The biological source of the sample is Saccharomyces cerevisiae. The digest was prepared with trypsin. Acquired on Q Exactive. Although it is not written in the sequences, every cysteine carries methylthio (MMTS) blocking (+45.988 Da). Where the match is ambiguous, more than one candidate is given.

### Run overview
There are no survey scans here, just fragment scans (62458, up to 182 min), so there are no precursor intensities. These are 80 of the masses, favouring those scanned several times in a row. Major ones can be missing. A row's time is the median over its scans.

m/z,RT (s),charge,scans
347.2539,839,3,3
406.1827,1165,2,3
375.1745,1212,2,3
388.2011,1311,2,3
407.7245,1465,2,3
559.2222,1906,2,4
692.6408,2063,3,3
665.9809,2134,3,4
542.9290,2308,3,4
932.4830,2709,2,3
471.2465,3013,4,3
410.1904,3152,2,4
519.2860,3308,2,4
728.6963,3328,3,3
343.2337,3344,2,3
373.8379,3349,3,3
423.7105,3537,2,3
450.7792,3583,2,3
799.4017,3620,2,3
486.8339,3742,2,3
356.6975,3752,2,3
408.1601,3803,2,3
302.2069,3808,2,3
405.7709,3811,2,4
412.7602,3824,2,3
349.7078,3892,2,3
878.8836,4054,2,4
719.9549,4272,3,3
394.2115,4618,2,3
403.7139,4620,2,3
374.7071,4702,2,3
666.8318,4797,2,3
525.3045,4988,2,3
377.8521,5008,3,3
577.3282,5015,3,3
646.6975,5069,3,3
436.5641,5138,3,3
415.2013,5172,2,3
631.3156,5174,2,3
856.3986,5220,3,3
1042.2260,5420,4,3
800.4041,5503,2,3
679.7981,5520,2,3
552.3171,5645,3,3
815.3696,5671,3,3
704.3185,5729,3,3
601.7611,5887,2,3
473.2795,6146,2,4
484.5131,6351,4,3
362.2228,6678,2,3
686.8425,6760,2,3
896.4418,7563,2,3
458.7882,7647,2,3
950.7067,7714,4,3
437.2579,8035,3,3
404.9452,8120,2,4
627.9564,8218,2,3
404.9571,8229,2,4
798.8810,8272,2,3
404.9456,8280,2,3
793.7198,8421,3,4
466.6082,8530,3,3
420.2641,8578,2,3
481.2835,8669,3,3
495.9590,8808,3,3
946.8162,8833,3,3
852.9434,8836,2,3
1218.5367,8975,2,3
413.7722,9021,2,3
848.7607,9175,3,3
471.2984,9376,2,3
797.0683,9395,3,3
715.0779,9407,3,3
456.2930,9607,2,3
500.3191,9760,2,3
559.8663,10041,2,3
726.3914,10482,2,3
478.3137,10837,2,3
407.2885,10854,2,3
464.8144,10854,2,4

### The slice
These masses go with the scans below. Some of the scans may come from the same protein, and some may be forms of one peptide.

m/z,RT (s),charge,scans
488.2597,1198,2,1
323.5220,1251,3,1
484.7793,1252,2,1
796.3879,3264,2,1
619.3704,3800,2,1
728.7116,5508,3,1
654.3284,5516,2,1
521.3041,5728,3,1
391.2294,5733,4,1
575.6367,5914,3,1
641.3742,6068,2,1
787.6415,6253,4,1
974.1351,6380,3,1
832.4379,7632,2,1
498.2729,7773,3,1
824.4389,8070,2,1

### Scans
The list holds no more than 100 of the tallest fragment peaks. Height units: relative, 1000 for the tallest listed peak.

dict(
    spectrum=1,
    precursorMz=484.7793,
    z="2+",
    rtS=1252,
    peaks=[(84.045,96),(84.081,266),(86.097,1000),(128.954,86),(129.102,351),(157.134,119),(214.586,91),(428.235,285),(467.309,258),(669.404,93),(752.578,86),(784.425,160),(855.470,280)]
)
Possible sequences:
  IADKIHGSK, high
Source protein: Bud site selection protein 4 (BUD4, P47136)
Interpreted peaks: 669.404 [y6]; 784.425 [y7]; 855.470 [y8]; 428.235 [y8(2+)]; 129.102 [y1-18]; 157.134 [a2]; 84.081 [imm. K-17]; 86.097 [imm. L/I]

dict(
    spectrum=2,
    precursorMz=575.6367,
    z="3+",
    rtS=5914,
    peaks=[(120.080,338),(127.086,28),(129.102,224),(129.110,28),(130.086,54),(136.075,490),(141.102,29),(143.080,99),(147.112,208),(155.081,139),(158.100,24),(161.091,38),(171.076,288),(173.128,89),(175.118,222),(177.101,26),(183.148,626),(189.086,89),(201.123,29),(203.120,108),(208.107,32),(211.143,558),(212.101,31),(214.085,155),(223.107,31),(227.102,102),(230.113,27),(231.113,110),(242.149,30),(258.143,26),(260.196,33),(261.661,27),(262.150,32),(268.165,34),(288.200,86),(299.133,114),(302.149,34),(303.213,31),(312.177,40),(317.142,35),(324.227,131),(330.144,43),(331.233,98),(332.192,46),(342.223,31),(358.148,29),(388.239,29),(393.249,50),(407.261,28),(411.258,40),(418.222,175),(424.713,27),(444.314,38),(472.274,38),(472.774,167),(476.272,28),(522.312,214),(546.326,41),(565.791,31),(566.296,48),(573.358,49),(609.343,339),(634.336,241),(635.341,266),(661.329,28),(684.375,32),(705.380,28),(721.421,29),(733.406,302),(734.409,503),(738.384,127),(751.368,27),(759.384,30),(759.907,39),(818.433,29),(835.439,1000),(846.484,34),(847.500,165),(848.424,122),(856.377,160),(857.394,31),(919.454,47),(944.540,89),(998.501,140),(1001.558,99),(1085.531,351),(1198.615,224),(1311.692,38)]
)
Possible sequences:
  STQPLLSYPESPIHR, very high
Source protein: Bud site selection protein 4 (BUD4, P47136)
Interpreted peaks: 175.118 [y1]; 312.177 [y2]; 522.312 [y4]; 261.661 [y4(2+)]; 609.343 [y5]; 738.384 [y6]; 835.439 [y7]; 418.222 [y7(2+)]; 998.501 [y8]; 1085.531 [y9]; 1198.615 [y10]; 1311.692 [y11]; 189.086 [b2]; 317.142 [b3]; 759.907 [y13-18(2+)]; 171.076 [b2-18]; 299.133 [b3-18]; 161.091 [a2]; 324.227 [int PLL]; 411.258 [int PLLS]; 661.329 [int PESPIH]; 136.075 [imm. Y]

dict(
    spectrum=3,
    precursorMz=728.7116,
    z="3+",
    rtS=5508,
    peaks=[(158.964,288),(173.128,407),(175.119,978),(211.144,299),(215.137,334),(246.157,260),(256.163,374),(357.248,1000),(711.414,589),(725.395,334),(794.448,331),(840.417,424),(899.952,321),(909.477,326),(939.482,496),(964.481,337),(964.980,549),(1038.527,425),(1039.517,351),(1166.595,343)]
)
Possible sequences:
  AAIENYNQLKEDYNTLKR picked at isotope +1, high
Source protein: Rab guanine nucleotide exchange factor SEC2 (SEC2, P17065)
Interpreted peaks: 175.119 [y1]; 794.448 [y6]; 909.477 [y7]; 1038.527 [y8]; 1166.595 [y9]; 899.952 [y14(2+)]; 964.481 [y15(2+)]; 256.163 [b3]; 964.980 [y15(2+) M+1]

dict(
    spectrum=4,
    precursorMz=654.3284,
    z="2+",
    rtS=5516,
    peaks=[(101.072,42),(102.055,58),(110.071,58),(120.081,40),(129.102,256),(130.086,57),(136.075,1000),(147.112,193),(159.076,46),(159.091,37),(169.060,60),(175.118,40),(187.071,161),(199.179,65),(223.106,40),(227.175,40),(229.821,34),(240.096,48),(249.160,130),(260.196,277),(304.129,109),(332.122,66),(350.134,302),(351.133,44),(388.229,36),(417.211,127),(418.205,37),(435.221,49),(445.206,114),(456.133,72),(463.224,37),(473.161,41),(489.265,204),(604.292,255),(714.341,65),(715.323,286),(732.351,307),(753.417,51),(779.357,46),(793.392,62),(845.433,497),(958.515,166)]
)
Possible sequences:
  EGYLLQDGGDLK, very high
Source protein: Bud site selection protein 4 (BUD4, P47136)
Interpreted peaks: 147.112 [y1]; 260.196 [y2]; 489.265 [y5]; 604.292 [y6]; 732.351 [y7]; 845.433 [y8]; 958.515 [y9]; 187.071 [b2]; 350.134 [b3]; 129.102 [y1-18]; 130.086 [y1-17]; 714.341 [y7-18]; 715.323 [y7-17]; 169.060 [b2-18]; 332.122 [b3-18]; 445.206 [b4-18]; 102.055 [a1]; 159.076 [a2]; 199.179 [int LL-28]; 227.175 [int LL]; 101.072 [imm. Q]; 136.075 [imm. Y]

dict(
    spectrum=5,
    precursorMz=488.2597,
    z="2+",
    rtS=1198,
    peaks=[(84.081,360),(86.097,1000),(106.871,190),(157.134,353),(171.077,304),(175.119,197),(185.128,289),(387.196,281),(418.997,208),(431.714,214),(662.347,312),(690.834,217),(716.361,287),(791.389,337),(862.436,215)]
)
Possible sequences:
  LAEEEKTR, very high
Source protein: Bud site selection protein 4 (BUD4, P47136)
Interpreted peaks: 175.119 [y1]; 662.347 [y5]; 791.389 [y6]; 431.714 [y7(2+)]; 185.128 [b2]; 387.196 [y6-18(2+)]; 157.134 [a2]; 84.081 [imm. K-17]; 86.097 [imm. L/I]

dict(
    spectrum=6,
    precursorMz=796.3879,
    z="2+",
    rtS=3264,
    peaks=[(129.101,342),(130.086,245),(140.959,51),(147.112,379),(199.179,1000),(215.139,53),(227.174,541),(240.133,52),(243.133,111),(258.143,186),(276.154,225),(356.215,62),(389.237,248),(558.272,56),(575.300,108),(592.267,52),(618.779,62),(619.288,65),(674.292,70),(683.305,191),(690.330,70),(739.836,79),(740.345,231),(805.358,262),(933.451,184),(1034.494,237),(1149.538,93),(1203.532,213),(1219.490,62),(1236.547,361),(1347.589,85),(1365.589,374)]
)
Possible sequences:
  LLESDTKDDADLEK, very high
Source protein: Bud site selection protein 4 (BUD4, P47136)
Interpreted peaks: 147.112 [y1]; 276.154 [y2]; 389.237 [y3]; 575.300 [y5]; 690.330 [y6]; 805.358 [y7]; 933.451 [y8]; 1034.494 [y9]; 1236.547 [y11]; 618.779 [y11(2+)]; 1365.589 [y12]; 683.305 [y12(2+)]; 739.836 [y13(2+)]; 227.174 [b2]; 356.215 [b3]; 558.272 [b5]; 1203.532 [b11]; 129.101 [y1-18]; 130.086 [y1-17]; 258.143 [y2-18]; 1347.589 [y12-18]; 674.292 [y12-18(2+)]; 199.179 [a2]; 215.139 [int LE-28]; 243.133 [int LE]

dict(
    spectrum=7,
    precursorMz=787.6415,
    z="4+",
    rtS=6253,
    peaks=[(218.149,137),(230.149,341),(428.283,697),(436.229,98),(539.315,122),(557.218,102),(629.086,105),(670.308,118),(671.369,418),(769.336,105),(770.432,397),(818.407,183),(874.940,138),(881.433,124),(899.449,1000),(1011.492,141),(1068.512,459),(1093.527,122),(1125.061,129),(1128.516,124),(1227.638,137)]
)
Possible sequences:
  TKSPEENIINGSEIGVDHGEAAEVNEPLAK, high
Source protein: Bud site selection protein 4 (BUD4, P47136)
Interpreted peaks: 218.149 [y2]; 428.283 [y4]; 671.369 [y6]; 770.432 [y7]; 1227.638 [y12]; 818.407 [y16(2+)]; 874.940 [y17(2+)]; 1011.492 [y20(2+)]; 1068.512 [y21(2+)]; 1125.061 [y22(2+)]; 230.149 [b2]; 899.449 [b8]; 539.315 [y5-18]; 769.336 [b7-17]; 881.433 [b8-18]

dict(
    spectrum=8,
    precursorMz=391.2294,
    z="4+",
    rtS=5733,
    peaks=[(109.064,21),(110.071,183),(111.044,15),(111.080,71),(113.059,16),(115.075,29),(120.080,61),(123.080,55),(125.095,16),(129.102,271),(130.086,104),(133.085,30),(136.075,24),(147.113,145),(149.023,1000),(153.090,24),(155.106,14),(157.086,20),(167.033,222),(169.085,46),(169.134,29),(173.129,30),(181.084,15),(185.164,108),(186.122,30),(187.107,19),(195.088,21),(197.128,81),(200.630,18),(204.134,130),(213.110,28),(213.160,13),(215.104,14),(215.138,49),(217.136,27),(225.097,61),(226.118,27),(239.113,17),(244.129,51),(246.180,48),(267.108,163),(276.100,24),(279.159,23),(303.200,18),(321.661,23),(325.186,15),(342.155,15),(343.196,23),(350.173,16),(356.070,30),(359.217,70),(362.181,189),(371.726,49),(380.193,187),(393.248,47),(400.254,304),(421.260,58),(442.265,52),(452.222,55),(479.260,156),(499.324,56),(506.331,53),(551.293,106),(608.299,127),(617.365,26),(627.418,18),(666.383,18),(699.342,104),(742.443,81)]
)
Possible sequences:
  HELVEIVDKVPVGK, very high
Source protein: Bud site selection protein 4 (BUD4, P47136)
Interpreted peaks: 147.113 [y1]; 204.134 [y2]; 303.200 [y3]; 400.254 [y4]; 200.630 [y4(2+)]; 499.324 [y5]; 627.418 [y6]; 742.443 [y7]; 371.726 [y7(2+)]; 421.260 [y8(2+)]; 267.108 [b2]; 380.193 [b3]; 479.260 [b4]; 608.299 [b5]; 129.102 [y1-18]; 130.086 [y1-17]; 186.122 [y2-18]; 187.107 [y2-17]; 362.181 [b3-18]; 239.113 [a2]; 343.196 [int VDK]; 442.265 [int VDKV]; 110.071 [imm. H]

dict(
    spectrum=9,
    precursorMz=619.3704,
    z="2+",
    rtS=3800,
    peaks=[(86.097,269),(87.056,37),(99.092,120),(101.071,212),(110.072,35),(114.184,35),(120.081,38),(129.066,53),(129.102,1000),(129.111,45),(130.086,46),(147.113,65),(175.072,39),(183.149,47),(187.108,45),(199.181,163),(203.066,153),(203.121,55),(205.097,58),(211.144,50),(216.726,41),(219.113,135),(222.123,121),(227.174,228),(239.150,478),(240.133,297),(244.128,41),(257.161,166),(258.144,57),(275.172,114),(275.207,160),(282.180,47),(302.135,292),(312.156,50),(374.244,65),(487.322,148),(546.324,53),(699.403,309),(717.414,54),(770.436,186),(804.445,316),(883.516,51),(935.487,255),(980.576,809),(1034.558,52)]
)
Possible sequences:
  KQPIAPDVLQK picked at isotope +1, very high
Source protein: Bud site selection protein 4 (BUD4, P47136)
Interpreted peaks: 147.113 [y1]; 275.172 [y2]; 487.322 [y4]; 699.403 [y6]; 770.436 [y7]; 883.516 [y8]; 980.576 [y9]; 257.161 [b2]; 129.102 [y1-18]; 130.086 [y1-17]; 258.144 [y2-17]; 239.150 [b2-18]; 240.133 [b2-17]; 183.149 [int PI-28]; 211.144 [int PI]; 282.180 [int PIA]; 312.156 [int PDV]; 86.097 [imm. L/I]; 101.071 [imm. Q]

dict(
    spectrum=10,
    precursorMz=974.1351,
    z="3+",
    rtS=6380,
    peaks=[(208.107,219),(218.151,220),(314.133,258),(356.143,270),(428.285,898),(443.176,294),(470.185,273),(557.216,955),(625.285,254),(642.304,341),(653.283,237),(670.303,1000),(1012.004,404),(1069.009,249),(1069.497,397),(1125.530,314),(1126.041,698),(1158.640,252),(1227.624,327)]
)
Possible sequences:
  SPEENIIN[+0.9840]GSEIGVDHGEAAEVNEPLAK picked at isotope +1, high
Source protein: Bud site selection protein 4 (BUD4, P47136)
Interpreted peaks: 218.151 [y2]; 428.285 [y4]; 1227.624 [y12]; 1069.009 [y21(2+)]; 1125.530 [y22(2+)]; 314.133 [b3]; 443.176 [b4]; 557.216 [b5]; 670.303 [b6]; 653.283 [b6-17]; 642.304 [a6]; 356.143 [int PEE]; 470.185 [int PEEN]; 1126.041 [y22(2+) M+1]

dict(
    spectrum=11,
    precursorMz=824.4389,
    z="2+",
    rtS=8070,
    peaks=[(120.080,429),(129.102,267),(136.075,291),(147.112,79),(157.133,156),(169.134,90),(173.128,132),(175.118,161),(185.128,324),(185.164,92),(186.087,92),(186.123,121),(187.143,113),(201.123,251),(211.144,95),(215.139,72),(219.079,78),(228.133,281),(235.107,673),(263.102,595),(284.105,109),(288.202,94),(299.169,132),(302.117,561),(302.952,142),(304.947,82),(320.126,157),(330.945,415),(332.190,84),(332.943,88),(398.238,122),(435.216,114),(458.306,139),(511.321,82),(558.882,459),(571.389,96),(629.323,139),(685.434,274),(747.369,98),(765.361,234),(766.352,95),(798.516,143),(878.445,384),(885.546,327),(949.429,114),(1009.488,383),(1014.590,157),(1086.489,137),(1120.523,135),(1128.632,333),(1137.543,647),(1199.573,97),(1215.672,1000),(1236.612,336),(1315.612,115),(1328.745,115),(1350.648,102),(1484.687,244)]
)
Possible sequences:
  MSTISNESLNLGLLR, very high
Source protein: Bud site selection protein 4 (BUD4, P47136)
Interpreted peaks: 175.118 [y1]; 288.202 [y2]; 458.306 [y4]; 571.389 [y5]; 685.434 [y6]; 798.516 [y7]; 885.546 [y8]; 1014.590 [y9]; 1128.632 [y10]; 1215.672 [y11]; 1328.745 [y12]; 219.079 [b2]; 320.126 [b3]; 302.117 [b3-18]; 398.238 [int LNLG]

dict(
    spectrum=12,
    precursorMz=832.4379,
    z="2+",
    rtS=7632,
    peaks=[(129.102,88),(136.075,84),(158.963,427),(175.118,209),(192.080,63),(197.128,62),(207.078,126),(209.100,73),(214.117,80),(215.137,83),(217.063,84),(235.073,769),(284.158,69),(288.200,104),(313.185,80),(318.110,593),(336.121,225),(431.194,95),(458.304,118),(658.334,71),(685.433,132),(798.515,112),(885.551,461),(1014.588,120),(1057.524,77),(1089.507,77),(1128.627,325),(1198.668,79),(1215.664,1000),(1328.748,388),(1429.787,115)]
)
Against scan 11, the neutral mass is about 16.00 Da heavier. The peaks in common include that scan's y4, y6, y7, y8, y9, y10, y11 and y12. Moved by the same mass: scan 11's b2 to 235.073, b3 to 336.121.
Possible sequences:
  M[+15.9949]STISNESLNLGLLR, very high
Source protein: Bud site selection protein 4 (BUD4, P47136)
Interpreted peaks: 175.118 [y1]; 288.200 [y2]; 458.304 [y4]; 685.433 [y6]; 798.515 [y7]; 885.551 [y8]; 1014.588 [y9]; 1128.627 [y10]; 1215.664 [y11]; 1328.748 [y12]; 1429.787 [y13]; 235.073 [b2]; 336.121 [b3]; 217.063 [b2-18]; 318.110 [b3-18]; 431.194 [b4-18]; 207.078 [a2]; 197.128 [int TI-18]; 215.137 [int TI]

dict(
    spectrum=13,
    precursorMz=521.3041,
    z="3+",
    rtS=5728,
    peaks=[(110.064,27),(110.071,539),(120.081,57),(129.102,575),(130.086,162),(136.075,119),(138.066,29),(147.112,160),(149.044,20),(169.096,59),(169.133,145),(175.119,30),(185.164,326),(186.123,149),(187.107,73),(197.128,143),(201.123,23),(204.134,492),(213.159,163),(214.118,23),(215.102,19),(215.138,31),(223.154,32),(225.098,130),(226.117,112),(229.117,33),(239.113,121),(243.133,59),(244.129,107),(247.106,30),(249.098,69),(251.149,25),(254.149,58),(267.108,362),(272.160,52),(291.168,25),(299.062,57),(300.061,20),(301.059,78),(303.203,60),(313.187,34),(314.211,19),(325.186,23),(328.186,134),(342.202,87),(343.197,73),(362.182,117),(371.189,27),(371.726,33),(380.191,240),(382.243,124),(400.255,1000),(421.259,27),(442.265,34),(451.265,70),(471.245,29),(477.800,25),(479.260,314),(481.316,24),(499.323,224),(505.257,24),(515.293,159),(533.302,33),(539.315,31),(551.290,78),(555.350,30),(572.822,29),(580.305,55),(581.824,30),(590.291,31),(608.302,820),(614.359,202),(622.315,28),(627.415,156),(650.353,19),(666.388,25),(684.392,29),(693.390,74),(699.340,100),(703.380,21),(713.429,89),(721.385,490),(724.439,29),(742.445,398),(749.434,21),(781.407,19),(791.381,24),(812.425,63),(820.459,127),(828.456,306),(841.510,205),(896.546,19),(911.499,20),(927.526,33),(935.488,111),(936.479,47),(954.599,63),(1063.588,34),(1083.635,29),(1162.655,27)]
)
Same neutral mass as scan 8, at another charge and at about the same time. Recurring here: that scan's y2, y3, y4, y5, y6, y7, y7(2+) and y8(2+).
Possible sequences:
  HELVEIVDKVPVGK, very high
Source protein: Bud site selection protein 4 (BUD4, P47136)
Interpreted peaks: 147.112 [y1]; 204.134 [y2]; 303.203 [y3]; 400.255 [y4]; 499.323 [y5]; 627.415 [y6]; 314.211 [y6(2+)]; 742.445 [y7]; 371.726 [y7(2+)]; 841.510 [y8]; 421.259 [y8(2+)]; 954.599 [y9]; 477.800 [y9(2+)]; 1083.635 [y10]; 267.108 [b2]; 380.191 [b3]; 479.260 [b4]; 608.302 [b5]; 721.385 [b6]; 820.459 [b7]; 935.488 [b8]; 1063.588 [b9]; 1162.655 [b10]; 581.824 [b10(2+)]; 129.102 [y1-18]; 130.086 [y1-17]; 186.123 [y2-18]; 187.107 [y2-17]; 382.243 [y4-18]; 724.439 [y7-18]; 249.098 [b2-18]; 362.182 [b3-18]; 590.291 [b5-18]; 703.380 [b6-18]; 572.822 [b10-18(2+)]; 239.113 [a2]; 451.265 [a4]; 580.305 [a5]; 693.390 [a6]; 515.293 [precursor-18(3+)]; 169.133 [int VP-28]; 185.164 [int LV-28]; 197.128 [int VP]; 201.123 [int VE-28]; 213.159 [int LV]; 215.102 [int VD]; 215.138 [int EL-28]; 229.117 [int VE]; 243.133 [int EL]; 244.129 [int DK]; 254.149 [int PVG]; 328.186 [int IVD]; 342.202 [int ELV]; 343.197 [int VDK]; 442.265 [int VDKV]; 471.245 [int ELVE]; 110.071 [imm. H]

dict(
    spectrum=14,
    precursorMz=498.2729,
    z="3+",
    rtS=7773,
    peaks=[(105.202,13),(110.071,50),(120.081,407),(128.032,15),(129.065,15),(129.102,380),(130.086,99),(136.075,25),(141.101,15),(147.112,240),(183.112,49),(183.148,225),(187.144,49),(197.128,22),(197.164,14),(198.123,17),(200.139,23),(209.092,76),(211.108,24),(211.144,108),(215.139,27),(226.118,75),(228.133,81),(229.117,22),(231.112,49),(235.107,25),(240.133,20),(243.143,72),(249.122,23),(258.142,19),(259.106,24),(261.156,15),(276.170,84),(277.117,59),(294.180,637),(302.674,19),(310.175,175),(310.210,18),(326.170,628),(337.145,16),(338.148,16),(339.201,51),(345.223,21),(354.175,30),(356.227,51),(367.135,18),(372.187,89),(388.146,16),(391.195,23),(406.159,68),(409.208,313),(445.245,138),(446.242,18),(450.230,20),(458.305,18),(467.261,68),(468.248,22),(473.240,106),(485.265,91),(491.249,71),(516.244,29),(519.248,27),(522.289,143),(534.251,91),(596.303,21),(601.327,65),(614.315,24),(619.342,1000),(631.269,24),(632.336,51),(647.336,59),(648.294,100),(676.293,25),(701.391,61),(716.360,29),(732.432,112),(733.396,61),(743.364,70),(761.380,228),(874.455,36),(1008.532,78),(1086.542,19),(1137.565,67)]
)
Possible sequences:
  INKEFELPIDFK, very high
Source protein: Bud site selection protein 4 (BUD4, P47136)
Interpreted peaks: 147.112 [y1]; 294.180 [y2]; 409.208 [y3]; 522.289 [y4]; 619.342 [y5]; 310.175 [y5(2+)]; 732.432 [y6]; 1008.532 [y8]; 1137.565 [y9]; 228.133 [b2]; 356.227 [b3]; 485.265 [b4]; 243.143 [b4(2+)]; 632.336 [b5]; 761.380 [b6]; 874.455 [b7]; 129.102 [y1-18]; 130.086 [y1-17]; 276.170 [y2-18]; 391.195 [y3-18]; 601.327 [y5-18]; 211.108 [b2-17]; 339.201 [b3-17]; 467.261 [b4-18]; 468.248 [b4-17]; 614.315 [b5-18]; 743.364 [b6-18]; 372.187 [b6-18(2+)]; 200.139 [a2]; 183.148 [int LP-28]; 211.144 [int LP]; 229.117 [int ID]; 240.133 [int KE-18]; 249.122 [int EF-28]; 258.142 [int KE]; 259.106 [int EF-18]; 277.117 [int EF]; 326.170 [int PID]; 388.146 [int EFE-18]; 406.159 [int EFE]; 473.240 [int PIDF]; 534.251 [int KEFE]; 120.081 [imm. F]

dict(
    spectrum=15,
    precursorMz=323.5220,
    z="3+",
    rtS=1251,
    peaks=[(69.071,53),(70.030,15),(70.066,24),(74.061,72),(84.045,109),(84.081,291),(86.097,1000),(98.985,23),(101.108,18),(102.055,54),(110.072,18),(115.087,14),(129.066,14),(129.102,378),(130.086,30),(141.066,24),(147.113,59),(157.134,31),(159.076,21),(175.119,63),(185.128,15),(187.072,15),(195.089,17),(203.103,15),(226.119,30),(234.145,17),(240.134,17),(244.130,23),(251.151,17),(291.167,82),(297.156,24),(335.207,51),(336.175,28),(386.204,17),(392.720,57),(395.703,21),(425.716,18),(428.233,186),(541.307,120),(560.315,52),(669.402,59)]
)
Possible sequences:
  IADKIHGSK, very high
Source protein: Bud site selection protein 4 (BUD4, P47136)
Interpreted peaks: 147.113 [y1]; 74.061 [y1(2+)]; 234.145 [y2]; 291.167 [y3]; 428.233 [y4]; 541.307 [y5]; 669.402 [y6]; 335.207 [y6(2+)]; 392.720 [y7(2+)]; 185.128 [b2]; 129.102 [y1-18]; 130.086 [y1-17]; 157.134 [a2]; 159.076 [int AD-28]; 187.072 [int AD]; 195.089 [int HG]; 244.130 [int DK]; 251.151 [int IH]; 84.081 [imm. K-17]; 86.097 [imm. L/I]; 101.108 [imm. K]; 110.072 [imm. H]

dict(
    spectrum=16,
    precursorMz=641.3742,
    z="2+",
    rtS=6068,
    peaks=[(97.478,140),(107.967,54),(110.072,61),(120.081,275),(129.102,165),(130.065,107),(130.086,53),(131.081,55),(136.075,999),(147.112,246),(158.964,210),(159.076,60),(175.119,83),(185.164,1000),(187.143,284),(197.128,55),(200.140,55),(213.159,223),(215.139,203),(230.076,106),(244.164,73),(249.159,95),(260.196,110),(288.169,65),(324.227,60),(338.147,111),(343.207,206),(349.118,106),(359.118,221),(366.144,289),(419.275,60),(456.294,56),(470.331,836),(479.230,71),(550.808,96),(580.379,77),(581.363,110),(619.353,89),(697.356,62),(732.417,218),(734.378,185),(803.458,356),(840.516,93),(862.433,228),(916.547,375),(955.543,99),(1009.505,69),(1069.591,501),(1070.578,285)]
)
Possible sequences:
  LVNDEIQPILK, very high
Source protein: Rab guanine nucleotide exchange factor SEC2 (SEC2, P17065)
Interpreted peaks: 147.112 [y1]; 260.196 [y2]; 470.331 [y4]; 840.516 [y7]; 955.543 [y8]; 1069.591 [y9]; 213.159 [b2]; 129.102 [y1-18]; 130.086 [y1-17]; 581.363 [y5-17]; 185.164 [a2]; 324.227 [int PIL]; 359.118 [int NDE]

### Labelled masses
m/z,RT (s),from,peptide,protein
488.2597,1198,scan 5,LAEEEKTR,BUD4
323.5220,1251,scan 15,IADKIHGSK,BUD4
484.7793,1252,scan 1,IADKIHGSK,BUD4
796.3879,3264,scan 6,LLESDTKDDADLEK,BUD4
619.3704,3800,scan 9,KQPIAPDVLQK picked at isotope +1,BUD4
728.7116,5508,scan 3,AAIENYNQLKEDYNTLKR picked at isotope +1,SEC2
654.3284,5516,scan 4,EGYLLQDGGDLK,BUD4
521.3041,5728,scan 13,HELVEIVDKVPVGK,BUD4
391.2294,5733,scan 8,HELVEIVDKVPVGK,BUD4
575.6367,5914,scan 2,STQPLLSYPESPIHR,BUD4
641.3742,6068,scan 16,LVNDEIQPILK,SEC2
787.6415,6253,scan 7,TKSPEENIINGSEIGVDHGEAAEVNEPLAK,BUD4
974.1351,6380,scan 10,SPEENIIN[+0.9840]GSEIGVDHGEAAEVNEPLAK picked at isotope +1,BUD4
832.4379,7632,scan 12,M[+15.9949]STISNESLNLGLLR,BUD4
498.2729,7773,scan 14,INKEFELPIDFK,BUD4
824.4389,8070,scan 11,MSTISNESLNLGLLR,BUD4

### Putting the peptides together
- Scans 1, 2, 4, 5, 6, 7, 8, 9, 10, 11, 12, 13, 14 and 15: 11 peptides of Bud site selection protein 4 (BUD4, P47136). These scans cover residues 74-88, 157-171, 500-529, 886-910, 1121-1132, 1163-1176, 1243-1251, 1306-1317 and 1429-1436 of its 1447 residues.
- Scans 3 and 16: 2 peptides of Rab guanine nucleotide exchange factor SEC2 (SEC2, P17065). These scans cover residues 47-64 and 252-262 of its 759 residues.